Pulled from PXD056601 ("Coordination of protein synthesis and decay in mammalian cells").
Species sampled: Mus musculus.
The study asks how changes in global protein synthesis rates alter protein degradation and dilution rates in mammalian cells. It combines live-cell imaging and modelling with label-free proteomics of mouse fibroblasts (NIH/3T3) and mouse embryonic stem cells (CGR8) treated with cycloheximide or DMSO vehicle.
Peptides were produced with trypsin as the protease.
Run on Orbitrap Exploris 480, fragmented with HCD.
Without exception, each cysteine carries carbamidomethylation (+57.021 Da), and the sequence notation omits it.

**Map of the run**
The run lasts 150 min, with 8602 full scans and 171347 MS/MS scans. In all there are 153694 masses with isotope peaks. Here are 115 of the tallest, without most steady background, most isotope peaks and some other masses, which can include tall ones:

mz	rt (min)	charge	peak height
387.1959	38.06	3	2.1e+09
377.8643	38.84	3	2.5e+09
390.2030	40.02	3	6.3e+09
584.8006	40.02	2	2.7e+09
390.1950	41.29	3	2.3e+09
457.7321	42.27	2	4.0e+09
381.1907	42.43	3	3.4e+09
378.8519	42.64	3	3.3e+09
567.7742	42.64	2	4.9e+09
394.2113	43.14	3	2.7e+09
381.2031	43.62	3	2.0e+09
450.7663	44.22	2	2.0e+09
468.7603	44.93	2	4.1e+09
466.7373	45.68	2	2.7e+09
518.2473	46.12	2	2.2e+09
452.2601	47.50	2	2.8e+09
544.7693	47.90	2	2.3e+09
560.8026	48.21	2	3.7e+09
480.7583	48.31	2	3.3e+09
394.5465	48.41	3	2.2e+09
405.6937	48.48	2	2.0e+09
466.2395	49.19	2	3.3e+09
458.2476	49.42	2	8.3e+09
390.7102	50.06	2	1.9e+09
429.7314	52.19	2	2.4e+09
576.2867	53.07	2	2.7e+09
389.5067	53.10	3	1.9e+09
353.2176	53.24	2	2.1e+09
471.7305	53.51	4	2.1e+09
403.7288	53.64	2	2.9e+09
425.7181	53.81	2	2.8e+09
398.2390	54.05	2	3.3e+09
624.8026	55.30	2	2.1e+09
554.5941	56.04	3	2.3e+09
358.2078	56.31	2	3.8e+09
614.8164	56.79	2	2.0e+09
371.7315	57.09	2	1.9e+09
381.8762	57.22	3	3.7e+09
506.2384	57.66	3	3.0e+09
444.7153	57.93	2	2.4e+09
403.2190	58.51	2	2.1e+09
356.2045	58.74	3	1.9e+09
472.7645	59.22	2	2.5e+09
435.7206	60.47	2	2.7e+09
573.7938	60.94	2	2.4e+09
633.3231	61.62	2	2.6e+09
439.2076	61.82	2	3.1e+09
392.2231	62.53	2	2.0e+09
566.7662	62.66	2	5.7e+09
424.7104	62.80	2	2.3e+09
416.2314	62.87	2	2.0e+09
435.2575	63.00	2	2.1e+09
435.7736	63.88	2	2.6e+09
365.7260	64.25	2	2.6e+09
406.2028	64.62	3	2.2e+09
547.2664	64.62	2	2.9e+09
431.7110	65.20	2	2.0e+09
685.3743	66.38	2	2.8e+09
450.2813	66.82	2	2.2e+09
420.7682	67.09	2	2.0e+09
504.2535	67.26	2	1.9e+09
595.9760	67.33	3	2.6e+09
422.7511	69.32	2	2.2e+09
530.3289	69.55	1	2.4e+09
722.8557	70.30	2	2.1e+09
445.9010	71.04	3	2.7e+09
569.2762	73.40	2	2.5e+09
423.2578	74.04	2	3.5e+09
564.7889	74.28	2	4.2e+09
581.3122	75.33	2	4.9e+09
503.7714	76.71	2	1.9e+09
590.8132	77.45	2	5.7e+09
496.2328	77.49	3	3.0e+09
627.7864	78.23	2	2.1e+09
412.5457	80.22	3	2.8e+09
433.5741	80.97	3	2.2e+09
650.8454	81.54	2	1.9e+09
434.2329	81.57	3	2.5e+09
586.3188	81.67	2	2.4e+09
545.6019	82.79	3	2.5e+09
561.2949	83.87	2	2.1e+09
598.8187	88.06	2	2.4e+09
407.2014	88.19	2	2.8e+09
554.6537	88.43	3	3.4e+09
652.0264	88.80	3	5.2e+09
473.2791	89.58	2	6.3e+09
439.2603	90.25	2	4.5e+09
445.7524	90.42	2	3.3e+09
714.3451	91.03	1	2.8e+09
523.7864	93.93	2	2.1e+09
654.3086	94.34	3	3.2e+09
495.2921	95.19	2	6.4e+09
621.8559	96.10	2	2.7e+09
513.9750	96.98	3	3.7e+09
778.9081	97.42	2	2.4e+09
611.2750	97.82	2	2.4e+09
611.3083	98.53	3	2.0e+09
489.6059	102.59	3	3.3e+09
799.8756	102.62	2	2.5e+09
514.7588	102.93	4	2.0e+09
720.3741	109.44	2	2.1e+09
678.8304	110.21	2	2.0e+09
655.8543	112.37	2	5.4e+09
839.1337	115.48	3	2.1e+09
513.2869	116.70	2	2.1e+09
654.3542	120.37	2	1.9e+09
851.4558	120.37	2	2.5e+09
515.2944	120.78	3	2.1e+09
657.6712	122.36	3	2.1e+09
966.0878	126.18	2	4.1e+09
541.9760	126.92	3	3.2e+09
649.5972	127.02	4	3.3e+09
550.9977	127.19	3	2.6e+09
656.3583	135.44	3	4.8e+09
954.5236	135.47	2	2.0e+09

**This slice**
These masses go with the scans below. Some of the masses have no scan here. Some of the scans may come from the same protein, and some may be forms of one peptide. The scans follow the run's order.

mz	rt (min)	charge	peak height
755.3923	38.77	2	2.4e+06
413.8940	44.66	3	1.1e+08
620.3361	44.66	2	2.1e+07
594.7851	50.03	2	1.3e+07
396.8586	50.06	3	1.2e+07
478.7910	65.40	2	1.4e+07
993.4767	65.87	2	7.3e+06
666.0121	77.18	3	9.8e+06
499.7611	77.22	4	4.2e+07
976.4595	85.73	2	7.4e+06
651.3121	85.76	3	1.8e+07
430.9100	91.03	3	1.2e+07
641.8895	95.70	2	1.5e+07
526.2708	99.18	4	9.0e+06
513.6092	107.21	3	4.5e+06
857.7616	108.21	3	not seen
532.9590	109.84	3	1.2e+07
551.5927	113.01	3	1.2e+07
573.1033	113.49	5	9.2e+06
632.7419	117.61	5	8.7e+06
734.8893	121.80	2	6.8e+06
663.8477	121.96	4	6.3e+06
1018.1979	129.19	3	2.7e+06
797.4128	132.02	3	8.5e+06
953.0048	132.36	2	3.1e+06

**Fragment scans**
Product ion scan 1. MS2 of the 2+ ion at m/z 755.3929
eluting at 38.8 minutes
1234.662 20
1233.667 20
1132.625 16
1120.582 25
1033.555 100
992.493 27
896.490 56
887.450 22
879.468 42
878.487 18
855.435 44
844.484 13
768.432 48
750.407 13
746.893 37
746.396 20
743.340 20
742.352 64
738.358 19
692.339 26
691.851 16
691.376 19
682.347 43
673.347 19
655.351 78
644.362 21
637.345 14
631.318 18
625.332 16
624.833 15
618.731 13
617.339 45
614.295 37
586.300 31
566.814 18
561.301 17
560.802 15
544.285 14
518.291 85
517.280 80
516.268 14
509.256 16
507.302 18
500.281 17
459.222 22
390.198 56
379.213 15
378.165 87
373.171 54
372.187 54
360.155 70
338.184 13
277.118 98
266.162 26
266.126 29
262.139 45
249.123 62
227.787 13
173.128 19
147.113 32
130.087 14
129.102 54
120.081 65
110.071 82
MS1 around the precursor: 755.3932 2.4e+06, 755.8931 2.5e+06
Match: FETVHQIHKQDK - secure
Source protein: 55 kDa erythrocyte membrane protein (Mpp1, P70290)
Peaks accounted for:
110.07: imm H
120.08: imm F
129.10: y1-H2O
130.09: y1-NH3
147.11: y1
249.12: a2
262.14: y2
266.13: int(HQ)
266.16: int(HK)
277.12: b2
338.18: int(TVH)
360.16: b3-H2O
372.19: y3-H2O
373.17: y3-NH3
378.17: b3
390.20: y3
459.22: b4-H2O
500.28: y4-H2O
507.30: int(QIHK)
516.27: int(HQIH)
517.28: y8^2
518.29: y4
560.80: b9^2
561.30: b9^2 isotope
566.81: y9^2
586.30: a5
614.30: b5
617.34: y10^2
624.83: b10^2
625.33: b10^2 isotope
637.35: y5-H2O
655.35: y5
682.35: b11^2
742.35: b6
768.43: y6
855.44: b7
878.49: y7-H2O
879.47: y7-NH3
896.49: y7
992.49: b8
1033.56: y8
1120.58: b9
1132.63: y9
1233.67: y10
1234.66: y10 isotope

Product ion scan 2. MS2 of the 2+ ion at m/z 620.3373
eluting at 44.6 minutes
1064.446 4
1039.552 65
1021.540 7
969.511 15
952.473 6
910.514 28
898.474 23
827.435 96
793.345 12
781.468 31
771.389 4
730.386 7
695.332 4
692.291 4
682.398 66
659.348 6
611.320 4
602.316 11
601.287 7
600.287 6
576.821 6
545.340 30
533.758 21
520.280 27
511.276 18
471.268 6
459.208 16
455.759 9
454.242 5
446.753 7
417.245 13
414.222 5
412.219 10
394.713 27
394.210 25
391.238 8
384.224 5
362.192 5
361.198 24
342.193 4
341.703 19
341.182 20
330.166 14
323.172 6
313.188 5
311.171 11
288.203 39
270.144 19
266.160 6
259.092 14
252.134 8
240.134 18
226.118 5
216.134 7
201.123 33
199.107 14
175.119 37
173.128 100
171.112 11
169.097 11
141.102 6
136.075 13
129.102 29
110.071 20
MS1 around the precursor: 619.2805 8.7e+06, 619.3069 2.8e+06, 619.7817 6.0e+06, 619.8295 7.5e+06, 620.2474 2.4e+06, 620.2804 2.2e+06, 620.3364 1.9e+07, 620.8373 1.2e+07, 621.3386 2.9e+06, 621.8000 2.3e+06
Match: SIEEVHKEIR - secure
Source protein: Thymidylate kinase (Dtymk, P97930)
Peaks accounted for:
110.07: imm H
173.13: a2
175.12: y1
201.12: b2
259.09: int(EE)
266.16: int(HK)
288.20: y2
330.17: b3
341.70: y5^2
391.24: y6^2
412.22: b7^2
417.25: y3
446.75: y7-H2O^2
455.76: y7^2
459.21: b4
511.28: y8-H2O^2
520.28: y8^2
545.34: y4
576.82: y9^2
682.40: y5
695.33: b6
781.47: y6
910.51: y7
952.47: b8
1021.54: y8-H2O
1039.55: y8

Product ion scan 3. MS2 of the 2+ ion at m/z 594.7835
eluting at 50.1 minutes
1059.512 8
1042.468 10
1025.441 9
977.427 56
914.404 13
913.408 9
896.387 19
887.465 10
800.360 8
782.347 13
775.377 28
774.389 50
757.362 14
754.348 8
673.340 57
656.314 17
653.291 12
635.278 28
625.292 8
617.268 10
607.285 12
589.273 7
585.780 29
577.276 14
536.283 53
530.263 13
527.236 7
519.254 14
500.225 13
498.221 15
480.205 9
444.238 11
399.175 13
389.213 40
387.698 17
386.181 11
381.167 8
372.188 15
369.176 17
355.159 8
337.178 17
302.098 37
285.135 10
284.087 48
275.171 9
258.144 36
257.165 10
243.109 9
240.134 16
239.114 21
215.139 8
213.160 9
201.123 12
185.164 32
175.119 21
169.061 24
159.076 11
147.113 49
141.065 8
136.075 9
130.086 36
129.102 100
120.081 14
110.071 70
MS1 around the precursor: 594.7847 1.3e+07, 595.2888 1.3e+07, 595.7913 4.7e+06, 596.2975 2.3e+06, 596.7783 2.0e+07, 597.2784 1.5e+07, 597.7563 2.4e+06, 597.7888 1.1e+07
Match: EGDLTHFNQK - secure
Source protein: Xanthine dehydrogenase/oxidase (Xdh, Q00519)
Peaks accounted for:
110.07: imm H
120.08: imm F
129.10: y1-H2O
130.09: y1-NH3
147.11: y1
159.08: a2
169.06: b2-H2O
215.14: int(LT)
239.11: int(TH)
243.11: int(NQ)
258.14: y2-NH3
275.17: y2
284.09: b3-H2O
285.14: int(HF)
302.10: b3
337.18: y5^2
372.19: y3-NH3
386.18: int(THF)
387.70: y6^2
389.21: y3
399.18: int(HFN)
444.24: y7^2
498.22: b5-H2O
500.23: int(THFN)
519.25: y4-NH3
527.24: int(HFNQ)
530.26: y9^2
536.28: y4
585.78: precursor-H2O^2
625.29: a6
635.28: b6-H2O
653.29: b6
656.31: y5-NH3
673.34: y5
757.36: y6-NH3
774.39: y6
782.35: b7-H2O
800.36: b7
887.47: y7
896.39: b8-H2O
914.40: b8
1025.44: b9-NH3
1042.47: b9
1059.51: y9

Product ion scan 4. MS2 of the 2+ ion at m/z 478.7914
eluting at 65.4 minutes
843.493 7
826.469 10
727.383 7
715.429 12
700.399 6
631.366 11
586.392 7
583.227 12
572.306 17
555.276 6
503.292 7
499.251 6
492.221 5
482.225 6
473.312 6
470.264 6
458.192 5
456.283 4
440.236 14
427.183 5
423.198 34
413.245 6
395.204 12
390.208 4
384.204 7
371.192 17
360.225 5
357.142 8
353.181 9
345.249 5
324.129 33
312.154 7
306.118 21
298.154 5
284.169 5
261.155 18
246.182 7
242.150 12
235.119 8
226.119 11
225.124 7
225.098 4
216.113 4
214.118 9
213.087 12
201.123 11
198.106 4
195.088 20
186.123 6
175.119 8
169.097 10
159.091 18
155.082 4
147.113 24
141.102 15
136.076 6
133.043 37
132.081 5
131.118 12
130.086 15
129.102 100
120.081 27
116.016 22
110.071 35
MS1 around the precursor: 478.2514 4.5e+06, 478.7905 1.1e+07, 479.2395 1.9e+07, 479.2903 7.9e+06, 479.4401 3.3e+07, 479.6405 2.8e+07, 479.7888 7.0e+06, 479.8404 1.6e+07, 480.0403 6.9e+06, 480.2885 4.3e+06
Match: IQEIQVVK - secure
Source protein: Large ribosomal subunit protein bL19m (Mrpl19, Q9D338)
Peaks accounted for:
129.10: y1-H2O
130.09: y1-NH3
147.11: y1
225.12: b2-NH3
242.15: b2
246.18: y2
345.25: y3
353.18: b3-H2O
371.19: b3
413.25: y7-H2O^2
456.28: y4-NH3
473.31: y4
586.39: y5
715.43: y6
826.47: y7-NH3
843.49: y7

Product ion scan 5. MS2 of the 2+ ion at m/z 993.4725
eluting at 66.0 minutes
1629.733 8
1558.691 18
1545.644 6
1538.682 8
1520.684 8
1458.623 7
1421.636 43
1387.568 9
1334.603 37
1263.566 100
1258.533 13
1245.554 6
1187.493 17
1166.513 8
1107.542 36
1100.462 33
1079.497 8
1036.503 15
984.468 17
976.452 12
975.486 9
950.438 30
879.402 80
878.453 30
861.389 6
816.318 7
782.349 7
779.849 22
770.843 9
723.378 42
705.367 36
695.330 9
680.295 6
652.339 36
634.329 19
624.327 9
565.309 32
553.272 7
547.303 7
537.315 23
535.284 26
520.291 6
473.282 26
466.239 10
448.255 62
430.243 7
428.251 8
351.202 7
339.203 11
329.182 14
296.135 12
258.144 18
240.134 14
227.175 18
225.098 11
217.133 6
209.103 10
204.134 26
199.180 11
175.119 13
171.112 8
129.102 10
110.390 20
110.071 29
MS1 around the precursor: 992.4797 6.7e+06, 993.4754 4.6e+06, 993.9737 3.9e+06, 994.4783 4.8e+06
Match: VASVAHSAPSEAPSCSPFGK - secure
Source protein: 55 kDa erythrocyte membrane protein (Mpp1, P70290)
Peaks accounted for:
110.07: imm H
129.10: y1-H2O
171.11: b2
204.13: y2
209.10: int(AH)
225.10: int(HS)
240.13: b3-H2O
258.14: b3
296.14: int(AHS)
329.18: int(ASVA)
339.20: b4-H2O
351.20: y3
428.25: b5
430.24: y4-H2O
448.26: y4
535.28: y5
537.32: a6
547.30: b6-H2O
565.31: b6
634.33: b7-H2O
652.34: b7
705.37: b8-H2O
723.38: b8
770.84: y15-H2O^2
779.85: y15^2
782.35: y7
861.39: y8-H2O
879.40: y8
950.44: y9
984.47: precursor-H2O^2
1036.50: b11
1107.54: b12
1166.51: y11
1245.55: y12-H2O
1263.57: y12
1334.60: y13
1421.64: y14
1520.68: b16-H2O
1538.68: b16
1558.69: y15
1629.73: y16

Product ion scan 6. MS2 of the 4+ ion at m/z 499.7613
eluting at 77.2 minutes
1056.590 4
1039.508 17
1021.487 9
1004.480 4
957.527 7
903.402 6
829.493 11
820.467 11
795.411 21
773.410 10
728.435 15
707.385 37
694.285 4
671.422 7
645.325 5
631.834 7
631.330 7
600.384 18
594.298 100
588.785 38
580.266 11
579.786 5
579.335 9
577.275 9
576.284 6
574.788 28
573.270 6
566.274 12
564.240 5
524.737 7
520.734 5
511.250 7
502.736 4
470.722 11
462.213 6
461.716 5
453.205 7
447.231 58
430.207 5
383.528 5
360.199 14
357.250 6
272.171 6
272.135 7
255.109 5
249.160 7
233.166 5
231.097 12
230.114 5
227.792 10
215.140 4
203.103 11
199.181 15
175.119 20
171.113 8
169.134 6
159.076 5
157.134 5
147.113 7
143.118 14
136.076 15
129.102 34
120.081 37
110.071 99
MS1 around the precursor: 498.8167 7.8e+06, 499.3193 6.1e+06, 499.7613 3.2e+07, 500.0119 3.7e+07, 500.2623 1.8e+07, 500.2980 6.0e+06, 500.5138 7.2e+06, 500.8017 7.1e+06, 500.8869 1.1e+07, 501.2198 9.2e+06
Match: KTELEDHSVHLLFSANR - secure
Source protein: Thymidylate kinase (Dtymk, P97930)
Peaks accounted for:
110.07: imm H
120.08: imm F
159.08: int(SA)
175.12: y1
203.10: int(TE-CO)
231.10: int(TE)
272.14: y2-NH3
360.20: y3
430.21: y4-NH3
447.23: y4
461.72: b8-H2O^2
462.21: b8-NH3^2
470.72: b8^2
511.25: b9-H2O^2
576.28: y5-H2O
577.28: y5-NH3
579.79: b10-H2O^2
588.79: b10^2
594.30: y5
645.33: b11^2
707.39: y6
820.47: y7
957.53: y8
1021.49: b9-H2O
1039.51: b9
1056.59: y9

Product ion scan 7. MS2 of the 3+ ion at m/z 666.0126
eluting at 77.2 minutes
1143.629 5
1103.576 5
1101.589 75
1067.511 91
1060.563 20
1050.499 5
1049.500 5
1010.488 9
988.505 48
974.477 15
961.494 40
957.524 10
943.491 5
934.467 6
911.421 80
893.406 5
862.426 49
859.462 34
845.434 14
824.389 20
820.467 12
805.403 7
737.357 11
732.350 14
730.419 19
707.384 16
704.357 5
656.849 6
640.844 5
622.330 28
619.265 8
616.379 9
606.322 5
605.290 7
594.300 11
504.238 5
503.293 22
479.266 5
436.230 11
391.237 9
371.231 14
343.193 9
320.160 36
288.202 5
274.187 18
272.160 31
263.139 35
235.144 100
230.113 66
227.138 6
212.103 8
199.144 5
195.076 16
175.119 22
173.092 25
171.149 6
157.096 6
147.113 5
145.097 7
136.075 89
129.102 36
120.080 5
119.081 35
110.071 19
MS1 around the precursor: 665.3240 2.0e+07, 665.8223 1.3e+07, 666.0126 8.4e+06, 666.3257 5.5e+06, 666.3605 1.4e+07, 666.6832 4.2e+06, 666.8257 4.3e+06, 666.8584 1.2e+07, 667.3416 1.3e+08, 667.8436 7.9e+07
The same neutral mass as scan 6, at another charge and at about the same time. Recurring here: that scan's y1, y5, y6, y7 and y8.
Match: KTELEDHSVHLLFSANR - probable
Source protein: Thymidylate kinase (Dtymk, P97930)
Peaks accounted for:
110.07: imm H
120.08: imm F
175.12: y1
479.27: y8^2
594.30: y5
640.84: y11^2
707.38: y6
820.47: y7
845.43: b15-H2O^2
934.47: y16^2
957.52: y8
1143.63: y10
Another precursor seems to contribute: TAVVVGTVTDDVR, 2+, precursor 666.36. Ions: b2 173.09, b3 272.16, y2 274.19, b4 371.23, y4 504.24, y5 605.29, y6 704.36, y7 805.40, y8 862.43, y9 961.49, y10 1060.56

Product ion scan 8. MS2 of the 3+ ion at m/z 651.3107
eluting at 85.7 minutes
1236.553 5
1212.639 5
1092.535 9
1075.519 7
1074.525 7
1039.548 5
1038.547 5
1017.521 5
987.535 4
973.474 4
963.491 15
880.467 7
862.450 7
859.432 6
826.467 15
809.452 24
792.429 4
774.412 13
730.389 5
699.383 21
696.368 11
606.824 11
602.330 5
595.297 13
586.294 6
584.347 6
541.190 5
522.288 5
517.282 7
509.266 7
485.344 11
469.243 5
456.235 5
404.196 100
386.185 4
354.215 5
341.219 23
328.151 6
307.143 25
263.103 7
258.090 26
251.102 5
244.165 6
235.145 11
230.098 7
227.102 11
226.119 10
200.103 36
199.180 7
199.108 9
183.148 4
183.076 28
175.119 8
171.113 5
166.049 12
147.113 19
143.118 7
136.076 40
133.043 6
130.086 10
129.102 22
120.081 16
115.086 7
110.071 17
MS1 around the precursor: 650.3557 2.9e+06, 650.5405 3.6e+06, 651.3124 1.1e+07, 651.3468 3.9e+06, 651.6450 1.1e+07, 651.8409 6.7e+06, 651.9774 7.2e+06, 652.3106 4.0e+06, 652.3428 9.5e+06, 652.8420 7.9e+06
Match: AQFDYDPQKDNLIPCK - secure
Source protein: 55 kDa erythrocyte membrane protein (Mpp1, P70290)
Peaks accounted for:
120.08: imm F
129.10: y1-H2O
130.09: y1-NH3
133.04: imm C(cam)
136.08: imm Y
147.11: y1
183.08: b2-NH3
200.10: b2
307.14: y2
354.22: int(PQK)
386.19: y3-H2O
404.20: y3
469.24: int(DPQK)
517.28: y4
541.19: int(FDYD)
606.82: y10^2
696.37: int(PQKDNL)
859.43: y7
987.54: y8
1212.64: y10
Another precursor seems to contribute: IPETYPFNPPK, 2+, precursor 651.84. Ions: y2 244.17, y3 341.22, y5 602.33, y6 699.38, y7 862.45, y8 963.49, y9 1092.54

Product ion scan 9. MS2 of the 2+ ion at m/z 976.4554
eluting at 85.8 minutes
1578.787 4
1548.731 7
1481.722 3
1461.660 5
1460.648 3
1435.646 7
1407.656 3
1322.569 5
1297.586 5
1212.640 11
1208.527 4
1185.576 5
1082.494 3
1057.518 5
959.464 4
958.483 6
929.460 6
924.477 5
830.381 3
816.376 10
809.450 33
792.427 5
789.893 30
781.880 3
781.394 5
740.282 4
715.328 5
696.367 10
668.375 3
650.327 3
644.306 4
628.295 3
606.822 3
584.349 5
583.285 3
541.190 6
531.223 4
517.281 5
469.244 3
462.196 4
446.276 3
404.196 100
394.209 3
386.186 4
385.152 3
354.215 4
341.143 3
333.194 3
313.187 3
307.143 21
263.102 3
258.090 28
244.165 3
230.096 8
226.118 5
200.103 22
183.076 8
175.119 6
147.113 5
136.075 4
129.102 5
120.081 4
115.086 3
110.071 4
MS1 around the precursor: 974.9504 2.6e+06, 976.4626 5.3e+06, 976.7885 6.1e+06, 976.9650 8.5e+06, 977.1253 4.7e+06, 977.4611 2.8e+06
The same neutral mass as scan 8, in a different charge state and at about the same time. Recurring here: that scan's b2, y1, y2, y3, y4, y10 and y10^2.
Match: AQFDYDPQKDNLIPCK - probable
Source protein: 55 kDa erythrocyte membrane protein (Mpp1, P70290)
Peaks accounted for:
120.08: imm F
129.10: y1-H2O
136.08: imm Y
147.11: y1
183.08: b2-NH3
200.10: b2
226.12: int(PQ)
230.10: int(PC-CO)
258.09: int(PC)
263.10: int(FD)
307.14: y2
341.14: int(DPQ)
354.22: int(PQK)
386.19: y3-H2O
404.20: y3
462.20: b4
517.28: y4
541.19: int(FDYD)
583.29: int(PQKDN)
606.82: y10^2
696.37: int(PQKDNL)
740.28: b6
1208.53: b10
1212.64: y10
1322.57: b11
1407.66: a12
1435.65: b12
1548.73: b13

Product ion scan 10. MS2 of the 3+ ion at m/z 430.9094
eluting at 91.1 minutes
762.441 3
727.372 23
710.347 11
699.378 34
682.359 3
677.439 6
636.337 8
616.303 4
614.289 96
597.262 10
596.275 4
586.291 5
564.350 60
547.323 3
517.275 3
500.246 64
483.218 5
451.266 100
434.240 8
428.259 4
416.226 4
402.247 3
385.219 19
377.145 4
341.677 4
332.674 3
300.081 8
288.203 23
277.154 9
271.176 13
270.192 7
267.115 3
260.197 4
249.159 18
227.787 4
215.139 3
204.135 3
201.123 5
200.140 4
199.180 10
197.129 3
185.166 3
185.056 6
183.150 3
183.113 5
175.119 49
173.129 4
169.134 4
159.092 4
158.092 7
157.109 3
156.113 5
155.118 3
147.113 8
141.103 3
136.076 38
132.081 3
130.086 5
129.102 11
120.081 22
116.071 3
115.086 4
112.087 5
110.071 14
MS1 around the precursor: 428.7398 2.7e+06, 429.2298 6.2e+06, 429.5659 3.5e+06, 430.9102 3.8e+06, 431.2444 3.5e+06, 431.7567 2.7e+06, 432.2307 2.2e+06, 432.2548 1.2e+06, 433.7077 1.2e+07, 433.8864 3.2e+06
Match: RLDDNLLYLR - secure
Source protein: Large ribosomal subunit protein bL19m (Mrpl19, Q9D338)
Peaks accounted for:
112.09: imm R-NH3
136.08: imm Y
157.11: y1-H2O
158.09: y1-NH3
175.12: y1
249.16: int(LY-CO)
270.19: b2
271.18: y2-NH3
277.15: int(LY)
288.20: y2
385.22: b3
434.24: y3-NH3
451.27: y3
483.22: b4-NH3
500.25: b4
547.32: y4-NH3
564.35: y4
586.29: a5
596.28: b5-H2O
597.26: b5-NH3
614.29: b5
677.44: y5
699.38: a6
710.35: b6-NH3
727.37: b6

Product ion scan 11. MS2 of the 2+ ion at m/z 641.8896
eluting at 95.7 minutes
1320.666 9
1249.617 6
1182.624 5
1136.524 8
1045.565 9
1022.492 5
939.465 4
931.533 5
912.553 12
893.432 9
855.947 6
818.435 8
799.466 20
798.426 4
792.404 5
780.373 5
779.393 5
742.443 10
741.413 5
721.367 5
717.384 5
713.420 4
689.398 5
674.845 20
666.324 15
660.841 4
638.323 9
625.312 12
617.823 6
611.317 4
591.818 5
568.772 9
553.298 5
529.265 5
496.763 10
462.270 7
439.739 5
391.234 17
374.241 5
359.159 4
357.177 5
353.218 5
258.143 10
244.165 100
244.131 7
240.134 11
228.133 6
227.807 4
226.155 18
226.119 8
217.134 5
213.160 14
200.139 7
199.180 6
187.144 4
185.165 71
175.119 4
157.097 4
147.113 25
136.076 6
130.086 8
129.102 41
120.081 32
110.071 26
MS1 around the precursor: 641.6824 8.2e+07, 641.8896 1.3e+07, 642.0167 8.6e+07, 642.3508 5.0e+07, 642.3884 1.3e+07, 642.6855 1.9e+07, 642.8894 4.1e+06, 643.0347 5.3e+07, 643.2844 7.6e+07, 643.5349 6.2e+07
Match: KPKDISEKLPK - uncertain
Source protein: Dynein axonemal heavy chain 2 (Dnah2, P0C6F1), if the peptide is right
Peaks accounted for:
129.10: y1-H2O
130.09: y1-NH3
147.11: y1
226.16: b2
244.17: y2
798.43: b7
Another precursor seems to contribute: VIDKDGIHNLENIAFPK, 3+, precursor 641.68. Ions: b2 213.16, y3 391.23, y4 462.27, y6 689.40, b7 741.41, y7 818.44, y9 1045.57, y10 1182.62

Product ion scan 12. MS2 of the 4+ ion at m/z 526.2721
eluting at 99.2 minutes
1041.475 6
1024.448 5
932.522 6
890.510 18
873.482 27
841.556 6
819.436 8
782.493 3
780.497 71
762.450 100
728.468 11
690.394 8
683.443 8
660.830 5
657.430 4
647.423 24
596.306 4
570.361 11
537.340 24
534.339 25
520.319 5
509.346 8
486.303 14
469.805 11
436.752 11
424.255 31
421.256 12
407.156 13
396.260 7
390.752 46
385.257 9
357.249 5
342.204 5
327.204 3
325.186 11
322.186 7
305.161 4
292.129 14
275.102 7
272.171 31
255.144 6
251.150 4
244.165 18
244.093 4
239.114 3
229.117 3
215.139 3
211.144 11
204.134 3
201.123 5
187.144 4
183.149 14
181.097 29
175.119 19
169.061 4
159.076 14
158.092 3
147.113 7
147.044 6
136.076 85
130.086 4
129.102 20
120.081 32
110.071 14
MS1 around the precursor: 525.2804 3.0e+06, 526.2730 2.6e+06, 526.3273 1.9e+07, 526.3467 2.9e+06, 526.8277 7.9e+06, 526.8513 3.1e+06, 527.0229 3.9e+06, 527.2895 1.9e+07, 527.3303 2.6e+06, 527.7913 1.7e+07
Match: EGDLTHFNQKLEGFTLPR - probable
Source protein: Xanthine dehydrogenase/oxidase (Xdh, Q00519)
Peaks accounted for:
110.07: imm H
120.08: imm F
158.09: y1-NH3
159.08: a2
169.06: b2-H2O
175.12: y1
255.14: y2-NH3
272.17: y2
385.26: y3
486.30: y4
690.39: y6
819.44: y7
932.52: y8
1024.45: b9-H2O

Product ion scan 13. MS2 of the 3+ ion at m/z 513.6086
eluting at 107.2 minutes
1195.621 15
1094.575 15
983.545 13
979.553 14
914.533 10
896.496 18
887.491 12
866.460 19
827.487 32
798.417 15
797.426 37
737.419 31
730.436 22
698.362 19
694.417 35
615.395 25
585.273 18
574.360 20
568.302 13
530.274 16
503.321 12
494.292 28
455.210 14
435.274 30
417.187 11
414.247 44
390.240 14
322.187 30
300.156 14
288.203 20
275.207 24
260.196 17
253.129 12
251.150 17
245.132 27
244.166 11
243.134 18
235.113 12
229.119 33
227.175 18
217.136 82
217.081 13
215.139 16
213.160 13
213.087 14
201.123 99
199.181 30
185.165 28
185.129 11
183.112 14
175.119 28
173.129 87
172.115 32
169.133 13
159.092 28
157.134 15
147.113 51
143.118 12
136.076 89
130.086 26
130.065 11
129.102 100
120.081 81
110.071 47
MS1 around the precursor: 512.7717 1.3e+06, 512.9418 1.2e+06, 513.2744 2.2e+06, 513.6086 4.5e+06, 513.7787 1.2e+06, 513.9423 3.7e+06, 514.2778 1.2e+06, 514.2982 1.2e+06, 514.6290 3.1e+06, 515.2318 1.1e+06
Match: MLVTDLEYALDKK - secure
Source protein: Nonsense-mediated mRNA decay factor SMG7 (Smg7, Q5RJH6)
Peaks accounted for:
129.10: y1-H2O
130.09: y1-NH3
136.08: imm Y
147.11: y1
217.14: a2
245.13: b2
275.21: y2
300.16: int(ALD)
390.24: y3
503.32: y4
574.36: y5
737.42: y6
866.46: y7
979.55: y8
1094.58: y9
1195.62: y10

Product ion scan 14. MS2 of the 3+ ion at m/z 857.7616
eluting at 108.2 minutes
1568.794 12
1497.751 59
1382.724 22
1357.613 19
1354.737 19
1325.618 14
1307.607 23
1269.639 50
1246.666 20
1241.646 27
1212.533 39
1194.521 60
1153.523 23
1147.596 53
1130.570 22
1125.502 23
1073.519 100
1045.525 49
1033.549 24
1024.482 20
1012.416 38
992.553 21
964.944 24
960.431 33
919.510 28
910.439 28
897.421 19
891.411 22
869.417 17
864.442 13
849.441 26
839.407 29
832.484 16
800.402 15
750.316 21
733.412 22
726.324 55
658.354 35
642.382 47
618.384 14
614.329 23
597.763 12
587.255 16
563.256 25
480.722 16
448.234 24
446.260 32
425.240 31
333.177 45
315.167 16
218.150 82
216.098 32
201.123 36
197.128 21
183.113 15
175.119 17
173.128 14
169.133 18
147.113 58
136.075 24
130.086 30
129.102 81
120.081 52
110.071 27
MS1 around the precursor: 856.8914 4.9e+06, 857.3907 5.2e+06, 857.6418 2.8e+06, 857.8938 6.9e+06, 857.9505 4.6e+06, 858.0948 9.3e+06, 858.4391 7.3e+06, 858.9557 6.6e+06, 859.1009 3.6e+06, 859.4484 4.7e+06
Match: SQYAHYFDLSLVNNSVDETLKK - secure
Source protein: 55 kDa erythrocyte membrane protein (Mpp1, P70290)
Peaks accounted for:
110.07: imm H
120.08: imm F
129.10: y1-H2O
130.09: y1-NH3
136.08: imm Y
147.11: y1
216.10: b2
563.26: b9^2
587.26: b5
597.76: b10-H2O^2
618.38: y5
733.41: y6
750.32: b6
832.48: y7
919.51: y8
1012.42: b8
1033.55: y9
1125.50: b9
1130.57: y10-NH3
1147.60: y10
1194.52: b10-H2O
1212.53: b10
1246.67: y11
1307.61: b11-H2O
1325.62: b11
Another precursor seems to contribute: RNTLEWCLPVIDAK, 2+, precursor 857.95. Ions: y2 218.15, y3 333.18, y4 446.26, b5 614.33, y6 642.38, b6 800.40, b7 960.43, b8 1073.52, b10 1269.64, b11 1382.72, b12 1497.75, b13 1568.79

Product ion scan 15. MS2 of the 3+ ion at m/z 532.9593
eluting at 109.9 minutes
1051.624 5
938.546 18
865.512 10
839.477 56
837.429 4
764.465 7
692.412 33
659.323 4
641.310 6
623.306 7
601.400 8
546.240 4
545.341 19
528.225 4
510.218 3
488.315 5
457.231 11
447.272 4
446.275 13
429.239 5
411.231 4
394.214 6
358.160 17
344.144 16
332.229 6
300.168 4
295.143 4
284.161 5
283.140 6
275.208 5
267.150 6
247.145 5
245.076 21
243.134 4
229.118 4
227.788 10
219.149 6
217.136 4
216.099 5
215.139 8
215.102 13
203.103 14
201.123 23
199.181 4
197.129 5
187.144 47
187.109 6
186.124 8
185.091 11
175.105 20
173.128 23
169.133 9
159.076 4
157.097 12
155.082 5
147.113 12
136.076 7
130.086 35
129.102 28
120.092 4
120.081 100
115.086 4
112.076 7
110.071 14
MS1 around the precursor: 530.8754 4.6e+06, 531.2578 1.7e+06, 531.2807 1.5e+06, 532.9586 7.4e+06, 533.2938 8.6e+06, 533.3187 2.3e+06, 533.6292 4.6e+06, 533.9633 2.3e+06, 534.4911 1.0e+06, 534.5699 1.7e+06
Match: TTVDELVFFVNGKK - secure
Source protein: Xanthine dehydrogenase/oxidase (Xdh, Q00519)
Peaks accounted for:
120.08: imm F
129.10: y1-H2O
130.09: y1-NH3
147.11: y1
173.13: int(TV-CO)
175.11: a2
185.09: b2-H2O
186.12: int(GK)
187.11: int(VD-CO)
201.12: int(TV)
203.10: b2
215.10: int(VD)
215.14: int(EL-CO)
219.15: int(VF-CO)
243.13: int(EL)
245.08: int(DE)
247.15: int(VF)
267.15: int(FF-CO)
275.21: y2
284.16: b3-H2O
295.14: int(FF)
300.17: int(NGK)
332.23: y3
344.14: int(VDE)
358.16: int(DEL)
394.21: int(VFF)
446.28: y4
457.23: int(VDEL)
528.23: b5-H2O
545.34: y5
546.24: b5
641.31: b6-H2O
659.32: b6
692.41: y6
839.48: y7
938.55: y8
1051.62: y9

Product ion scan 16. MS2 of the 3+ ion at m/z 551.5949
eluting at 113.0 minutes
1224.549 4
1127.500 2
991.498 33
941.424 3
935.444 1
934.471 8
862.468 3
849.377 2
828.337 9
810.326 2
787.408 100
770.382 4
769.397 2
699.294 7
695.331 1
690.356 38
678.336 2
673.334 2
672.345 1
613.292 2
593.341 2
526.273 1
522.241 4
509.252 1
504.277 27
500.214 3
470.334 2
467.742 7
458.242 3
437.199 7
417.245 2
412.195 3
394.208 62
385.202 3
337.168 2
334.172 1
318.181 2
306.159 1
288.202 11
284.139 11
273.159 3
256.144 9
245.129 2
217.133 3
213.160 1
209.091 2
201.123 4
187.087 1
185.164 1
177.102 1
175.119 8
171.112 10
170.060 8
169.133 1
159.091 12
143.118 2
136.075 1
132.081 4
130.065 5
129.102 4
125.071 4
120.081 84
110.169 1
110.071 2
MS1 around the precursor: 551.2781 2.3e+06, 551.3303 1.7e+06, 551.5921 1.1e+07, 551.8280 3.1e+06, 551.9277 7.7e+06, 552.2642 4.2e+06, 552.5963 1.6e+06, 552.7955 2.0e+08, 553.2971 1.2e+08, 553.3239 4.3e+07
Match: WNKPWIEFDMMR - secure
Source protein: Large ribosomal subunit protein bL19m (Mrpl19, Q9D338)
Peaks accounted for:
120.08: imm F
159.09: imm W
175.12: y1
306.16: y2
412.20: b3-NH3
437.20: y3
509.25: b4-NH3
526.27: b4
673.33: int(PWIEF)
695.33: b5-NH3
699.29: y5
810.33: y6-H2O
828.34: y6
941.42: y7
1127.50: y8
1224.55: y9

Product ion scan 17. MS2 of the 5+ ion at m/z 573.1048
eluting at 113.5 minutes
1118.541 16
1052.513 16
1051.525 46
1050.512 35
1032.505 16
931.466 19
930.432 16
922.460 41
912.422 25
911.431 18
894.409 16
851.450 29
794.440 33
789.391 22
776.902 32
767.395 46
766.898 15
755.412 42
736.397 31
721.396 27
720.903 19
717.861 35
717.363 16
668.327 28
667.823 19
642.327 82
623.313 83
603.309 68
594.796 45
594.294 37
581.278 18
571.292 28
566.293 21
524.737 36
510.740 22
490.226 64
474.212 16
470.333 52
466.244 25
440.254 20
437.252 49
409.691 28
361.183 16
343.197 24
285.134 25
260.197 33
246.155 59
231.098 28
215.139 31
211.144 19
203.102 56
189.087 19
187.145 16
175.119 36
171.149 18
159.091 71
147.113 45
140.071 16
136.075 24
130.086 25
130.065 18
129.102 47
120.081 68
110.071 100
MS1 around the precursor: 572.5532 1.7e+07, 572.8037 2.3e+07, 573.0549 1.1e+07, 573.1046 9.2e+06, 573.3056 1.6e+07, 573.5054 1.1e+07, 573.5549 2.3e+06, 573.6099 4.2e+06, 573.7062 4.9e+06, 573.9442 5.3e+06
Match: TELEDHSVHLLFSANRWEQVPLIK - probable
Source protein: Thymidylate kinase (Dtymk, P97930)
Peaks accounted for:
110.07: imm H
120.08: imm F
129.10: y1-H2O
130.09: y1-NH3
147.11: y1
159.09: imm W
187.15: y3^2
203.10: a2
231.10: b2
260.20: y2
437.25: int(SVHL)
470.33: y4
524.74: b9^2
581.28: b10^2
720.90: y12^2
794.44: y13^2
Another precursor seems to contribute: DTFNHLTTWLEDAR, 3+, precursor 573.61. Ions: y1 175.12, y2 246.16, y3 361.18, y4 490.23, y5 603.31, y6 789.39, b8 930.43

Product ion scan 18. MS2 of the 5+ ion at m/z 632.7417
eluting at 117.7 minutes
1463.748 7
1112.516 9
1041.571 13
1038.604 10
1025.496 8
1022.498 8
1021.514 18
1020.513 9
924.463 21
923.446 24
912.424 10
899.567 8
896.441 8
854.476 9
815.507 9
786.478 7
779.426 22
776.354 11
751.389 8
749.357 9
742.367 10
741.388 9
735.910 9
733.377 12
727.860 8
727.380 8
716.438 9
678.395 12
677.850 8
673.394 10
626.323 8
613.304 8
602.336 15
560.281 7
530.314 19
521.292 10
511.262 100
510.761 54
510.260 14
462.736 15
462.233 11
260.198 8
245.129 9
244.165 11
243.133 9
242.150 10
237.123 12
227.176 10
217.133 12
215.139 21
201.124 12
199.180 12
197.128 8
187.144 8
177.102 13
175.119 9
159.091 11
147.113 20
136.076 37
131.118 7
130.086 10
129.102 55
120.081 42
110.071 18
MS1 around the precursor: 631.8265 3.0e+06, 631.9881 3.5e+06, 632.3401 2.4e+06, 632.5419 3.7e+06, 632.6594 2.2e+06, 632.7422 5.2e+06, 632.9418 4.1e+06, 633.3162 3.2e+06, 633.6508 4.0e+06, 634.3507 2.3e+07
Match: TKEIFTHLAPFSEVSDDGGKVILNVEALK selected as M+2 - probable
Source protein: DENN domain-containing protein 10 (Dennd10, Q9D8N2)
Peaks accounted for:
110.07: imm H
120.08: imm F
129.10: y1-H2O
130.09: y1-NH3
147.11: y1
260.20: y2
521.29: b9^2
673.39: y6
677.85: b12-H2O^2
678.40: y13^2
735.91: y14^2
751.39: b13^2
779.43: y15^2
786.48: y7
899.57: y8
1041.57: b9

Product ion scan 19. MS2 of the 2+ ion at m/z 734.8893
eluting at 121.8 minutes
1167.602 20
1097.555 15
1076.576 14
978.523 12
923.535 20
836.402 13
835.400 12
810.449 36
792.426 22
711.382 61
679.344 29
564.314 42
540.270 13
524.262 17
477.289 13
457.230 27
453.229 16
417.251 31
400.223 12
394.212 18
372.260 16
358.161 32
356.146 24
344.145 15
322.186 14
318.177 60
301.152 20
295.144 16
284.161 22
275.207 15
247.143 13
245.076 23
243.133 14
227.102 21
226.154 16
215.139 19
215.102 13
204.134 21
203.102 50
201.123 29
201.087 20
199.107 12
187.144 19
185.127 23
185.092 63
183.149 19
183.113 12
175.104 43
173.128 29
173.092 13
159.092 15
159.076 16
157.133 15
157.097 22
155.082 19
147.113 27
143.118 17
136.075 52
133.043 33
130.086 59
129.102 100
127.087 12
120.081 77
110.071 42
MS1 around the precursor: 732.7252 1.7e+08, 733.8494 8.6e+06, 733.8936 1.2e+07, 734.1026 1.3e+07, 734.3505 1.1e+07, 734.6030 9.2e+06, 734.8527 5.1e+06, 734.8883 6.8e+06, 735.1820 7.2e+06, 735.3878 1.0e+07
Compared with scan 15, the neutral mass is about 128.09 Da lighter. Recurring here: scan 15's b2 and y1. Moved by the same mass: scan 15's y3 to 204.13 (y2 here), y4 to 318.18 (y3 here), y6 to 564.31 (y5 here), y7 to 711.38 (y6 here), y8 to 810.45 (y7 here).
Match: TTVDELVFFVNGK - secure
Source protein: Xanthine dehydrogenase/oxidase (Xdh, Q00519)
Peaks accounted for:
120.08: imm F
129.10: y1-H2O
130.09: y1-NH3
147.11: y1
173.13: int(TV-CO)
183.11: int(TV-H2O)
185.09: b2-H2O
201.12: int(TV)
203.10: b2
204.13: y2
215.10: int(VD)
215.14: int(EL-CO)
243.13: int(EL)
245.08: int(DE)
247.14: int(VF)
284.16: b3-H2O
295.14: int(FF)
301.15: y3-NH3
318.18: y3
344.15: int(VDE)
358.16: int(DEL)
394.21: int(VFF)
400.22: y4-NH3
457.23: int(VDEL)
564.31: y5
711.38: y6
810.45: y7
923.54: y8
1167.60: y10
Another precursor seems to contribute: AIHMALDCCGIAGPLEQFISDTCPKK, 4+, precursor 733.85. Ions: b2 185.13, y2 275.21, b3 322.19, y3 372.26, b4 453.23, b5 524.26, y7 835.40

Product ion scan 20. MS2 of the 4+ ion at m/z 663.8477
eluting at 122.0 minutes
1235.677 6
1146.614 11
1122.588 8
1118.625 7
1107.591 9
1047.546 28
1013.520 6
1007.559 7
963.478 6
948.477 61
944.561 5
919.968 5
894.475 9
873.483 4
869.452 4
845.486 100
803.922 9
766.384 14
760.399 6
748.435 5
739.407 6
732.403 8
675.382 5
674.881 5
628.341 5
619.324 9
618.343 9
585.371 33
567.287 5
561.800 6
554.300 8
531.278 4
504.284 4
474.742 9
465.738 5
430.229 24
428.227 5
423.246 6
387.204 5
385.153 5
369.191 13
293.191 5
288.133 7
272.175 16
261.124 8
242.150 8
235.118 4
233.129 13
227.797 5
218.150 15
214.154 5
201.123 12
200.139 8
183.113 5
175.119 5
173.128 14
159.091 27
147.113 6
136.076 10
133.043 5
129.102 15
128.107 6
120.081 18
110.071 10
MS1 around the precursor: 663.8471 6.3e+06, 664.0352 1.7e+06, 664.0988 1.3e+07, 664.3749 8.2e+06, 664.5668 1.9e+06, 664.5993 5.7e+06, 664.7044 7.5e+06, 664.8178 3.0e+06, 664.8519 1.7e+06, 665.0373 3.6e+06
Match: VTWIQVSTMEELLDLKAQHPDAK - secure
Source protein: Xanthine dehydrogenase/oxidase (Xdh, Q00519)
Peaks accounted for:
110.07: imm H
129.10: y1-H2O
147.11: y1
159.09: imm W
173.13: a2
183.11: b2-H2O
200.14: y2-H2O
201.12: b2
218.15: y2
369.19: b3-H2O
387.20: b3
428.23: int(WIQ)
430.23: y4
504.28: y9^2
561.80: y10^2
567.29: y5
618.34: y11^2
628.34: b5
674.88: y12^2
675.38: y12^2 isotope
739.41: y13^2
766.38: y7
803.92: y14^2
869.45: y15^2
894.48: y8
919.97: y16^2
963.48: y17^2
1007.56: y9
1122.59: y10
1235.68: y11

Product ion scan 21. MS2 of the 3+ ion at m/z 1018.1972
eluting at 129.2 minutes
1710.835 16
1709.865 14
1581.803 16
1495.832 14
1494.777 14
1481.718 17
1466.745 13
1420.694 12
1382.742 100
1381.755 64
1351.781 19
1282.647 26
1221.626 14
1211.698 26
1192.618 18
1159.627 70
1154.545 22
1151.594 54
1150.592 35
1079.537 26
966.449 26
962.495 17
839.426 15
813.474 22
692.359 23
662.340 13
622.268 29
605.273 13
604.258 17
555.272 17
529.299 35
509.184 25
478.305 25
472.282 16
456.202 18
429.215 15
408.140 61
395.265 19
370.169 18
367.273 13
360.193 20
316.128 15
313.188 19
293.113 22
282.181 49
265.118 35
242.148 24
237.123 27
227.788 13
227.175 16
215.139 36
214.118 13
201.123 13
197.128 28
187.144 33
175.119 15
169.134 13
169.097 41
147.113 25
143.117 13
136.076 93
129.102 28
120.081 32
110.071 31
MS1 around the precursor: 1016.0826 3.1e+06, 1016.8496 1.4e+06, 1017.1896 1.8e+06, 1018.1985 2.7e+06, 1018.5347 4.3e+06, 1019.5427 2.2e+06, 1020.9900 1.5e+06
Match: ITYEDLPAIITIQDAIKNNSFYGPEVK - secure
Source protein: Xanthine dehydrogenase/oxidase (Xdh, Q00519)
Peaks accounted for:
120.08: imm F
129.10: y1-H2O
136.08: imm Y
147.11: y1
187.14: a2
197.13: b2-H2O
215.14: b2
282.18: int(LPA)
360.19: b3-H2O
395.27: int(LPAI)
408.14: int(YED)
472.28: y4
529.30: y5
604.26: b5-H2O
622.27: b5
692.36: y6
839.43: y7
962.50: y17^2
1154.55: y10
1159.63: y21^2
1282.65: y11
1466.75: y13
1581.80: y14
1709.87: y15

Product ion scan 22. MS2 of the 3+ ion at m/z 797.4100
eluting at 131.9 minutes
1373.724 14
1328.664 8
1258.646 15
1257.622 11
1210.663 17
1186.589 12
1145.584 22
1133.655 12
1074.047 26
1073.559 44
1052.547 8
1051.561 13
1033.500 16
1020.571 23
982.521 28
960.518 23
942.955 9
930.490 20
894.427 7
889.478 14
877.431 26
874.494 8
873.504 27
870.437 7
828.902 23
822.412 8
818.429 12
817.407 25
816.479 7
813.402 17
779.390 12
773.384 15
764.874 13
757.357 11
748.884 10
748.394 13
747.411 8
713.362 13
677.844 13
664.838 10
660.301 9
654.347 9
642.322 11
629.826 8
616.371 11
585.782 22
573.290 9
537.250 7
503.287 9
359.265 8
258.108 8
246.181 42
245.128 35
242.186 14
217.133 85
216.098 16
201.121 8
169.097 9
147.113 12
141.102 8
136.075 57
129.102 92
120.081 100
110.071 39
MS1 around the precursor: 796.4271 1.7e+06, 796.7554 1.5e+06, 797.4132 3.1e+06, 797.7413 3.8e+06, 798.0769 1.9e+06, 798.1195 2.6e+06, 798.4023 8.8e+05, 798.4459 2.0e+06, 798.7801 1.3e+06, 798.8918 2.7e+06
Match: FPPATENFLYHLAAAEQMLKV - secure
Source protein: DENN domain-containing protein 10 (Dennd10, Q9D8N2)
Peaks accounted for:
110.07: imm H
120.08: imm F
136.08: imm Y
141.10: int(PA-CO)
169.10: int(PA)
217.13: a2
242.19: int(LK)
245.13: b2
246.18: y2
258.11: int(EQ)
359.27: y3
660.30: int(PATENF)
747.41: y6
757.36: b7
813.40: b15-H2O^2
822.41: b15^2
889.48: y8
960.52: y9
1073.56: y19^2
1210.66: y11
1373.72: y12

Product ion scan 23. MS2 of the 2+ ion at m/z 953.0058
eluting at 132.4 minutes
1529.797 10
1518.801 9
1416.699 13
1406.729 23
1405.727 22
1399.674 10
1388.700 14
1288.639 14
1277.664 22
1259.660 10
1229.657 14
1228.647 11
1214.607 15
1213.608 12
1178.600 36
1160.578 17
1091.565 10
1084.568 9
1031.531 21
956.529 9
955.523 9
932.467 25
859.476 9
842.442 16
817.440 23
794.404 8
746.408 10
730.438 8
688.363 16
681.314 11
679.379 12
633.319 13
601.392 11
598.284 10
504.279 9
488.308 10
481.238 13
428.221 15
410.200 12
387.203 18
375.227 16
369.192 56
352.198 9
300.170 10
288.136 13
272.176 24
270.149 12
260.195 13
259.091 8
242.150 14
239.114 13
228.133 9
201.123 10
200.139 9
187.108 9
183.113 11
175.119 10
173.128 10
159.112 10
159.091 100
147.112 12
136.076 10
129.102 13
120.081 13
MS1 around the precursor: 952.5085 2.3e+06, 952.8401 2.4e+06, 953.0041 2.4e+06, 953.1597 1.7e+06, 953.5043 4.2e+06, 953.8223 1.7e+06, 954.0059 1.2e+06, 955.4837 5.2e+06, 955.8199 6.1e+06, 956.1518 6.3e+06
Relative to scan 20, the neutral mass is about 747.36 Da lighter. The peaks in common include that scan's b2, b3 and y1. Shifted by that mass: that scan's y9 to 260.20 (y2 here), y10 to 375.23 (y3 here), y11 to 488.31 (y4 here).
Match: VTWIQVSTMEELLDLK - secure
Source protein: Xanthine dehydrogenase/oxidase (Xdh, Q00519)
Peaks accounted for:
129.10: y1-H2O
147.11: y1
159.09: imm W
173.13: a2
183.11: b2-H2O
200.14: int(QV-CO)
201.12: b2
228.13: int(QV)
242.15: int(IQ)
259.09: int(EE)
260.20: y2
272.18: int(WI-CO)
288.14: int(TW)
300.17: int(WI)
369.19: b3-H2O
375.23: y3
387.20: b3
488.31: y4
601.39: y5
730.44: y6
842.44: y7-NH3
859.48: y7
1091.57: y9
1160.58: y10-H2O
1178.60: y10
1259.66: y11-H2O
1277.66: y11
1388.70: y12-NH3
1405.73: y12
1406.73: y12 isotope
1518.80: y13
Another precursor seems to contribute: SVTASAPGSENLTLIQQEVDALEELSR, 3+, precursor 953.15. Ions: y1 175.12, b2 187.11, y4 504.28, y5 633.32, y6 746.41, y7 817.44, y8 932.47, y9 1031.53, y11 1288.64, y12 1416.70

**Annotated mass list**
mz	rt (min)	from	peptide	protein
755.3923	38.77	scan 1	FETVHQIHKQDK	Mpp1
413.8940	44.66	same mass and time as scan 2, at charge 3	SIEEVHKEIR	Dtymk
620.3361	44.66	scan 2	SIEEVHKEIR	Dtymk
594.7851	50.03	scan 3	EGDLTHFNQK	Xdh
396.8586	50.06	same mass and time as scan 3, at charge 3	EGDLTHFNQK	Xdh
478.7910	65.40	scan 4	IQEIQVVK	Mrpl19
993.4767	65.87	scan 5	VASVAHSAPSEAPSCSPFGK	Mpp1
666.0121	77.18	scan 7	KTELEDHSVHLLFSANR	Dtymk
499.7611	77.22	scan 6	KTELEDHSVHLLFSANR	Dtymk
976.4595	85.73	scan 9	AQFDYDPQKDNLIPCK	Mpp1
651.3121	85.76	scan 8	AQFDYDPQKDNLIPCK	Mpp1
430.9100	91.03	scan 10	RLDDNLLYLR	Mrpl19
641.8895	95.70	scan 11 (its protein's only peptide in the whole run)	KPKDISEKLPK (only a guess)	Dnah2, if the peptide is right (rests on one peptide)
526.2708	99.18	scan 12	EGDLTHFNQKLEGFTLPR	Xdh
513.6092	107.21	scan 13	MLVTDLEYALDKK	Smg7
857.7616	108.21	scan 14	SQYAHYFDLSLVNNSVDETLKK	Mpp1
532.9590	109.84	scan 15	TTVDELVFFVNGKK	Xdh
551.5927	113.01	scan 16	WNKPWIEFDMMR	Mrpl19
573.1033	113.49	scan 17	TELEDHSVHLLFSANRWEQVPLIK	Dtymk
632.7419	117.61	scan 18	TKEIFTHLAPFSEVSDDGGKVILNVEALK selected as M+2	Dennd10
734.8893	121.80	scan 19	TTVDELVFFVNGK	Xdh
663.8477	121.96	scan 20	VTWIQVSTMEELLDLKAQHPDAK	Xdh
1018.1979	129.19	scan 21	ITYEDLPAIITIQDAIKNNSFYGPEVK	Xdh
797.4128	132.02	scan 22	FPPATENFLYHLAAAEQMLKV	Dennd10
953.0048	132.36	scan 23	VTWIQVSTMEELLDLK	Xdh

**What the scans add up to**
- Scans 1, 5, 8, 9 and 14: 4 peptides of 55 kDa erythrocyte membrane protein (Mpp1, P70290). These scans cover residues 165-180, 228-247, 363-374 and 424-445 of its 466 residues.
- Scans 2, 6, 7 and 17: 3 peptides of Thymidylate kinase (Dtymk, P97930). These scans cover residues 60-84 and 183-192 of its 212 residues.
- Scans 3, 12, 15, 19, 20, 21 and 23: 7 peptides of Xanthine dehydrogenase/oxidase (Xdh, Q00519). These scans cover residues 4-17, 236-258, 690-716 and 952-969 of its 1335 residues.
- Scans 4, 10 and 16: 3 peptides of Large ribosomal subunit protein bL19m (Mrpl19, Q9D338). These scans cover residues 171-178, 182-191 and 260-271 of its 292 residues.
- Scans 18 and 22: 2 peptides of DENN domain-containing protein 10 (Dennd10, Q9D8N2). These scans cover residues 305-333 and 337-357 of its 357 residues.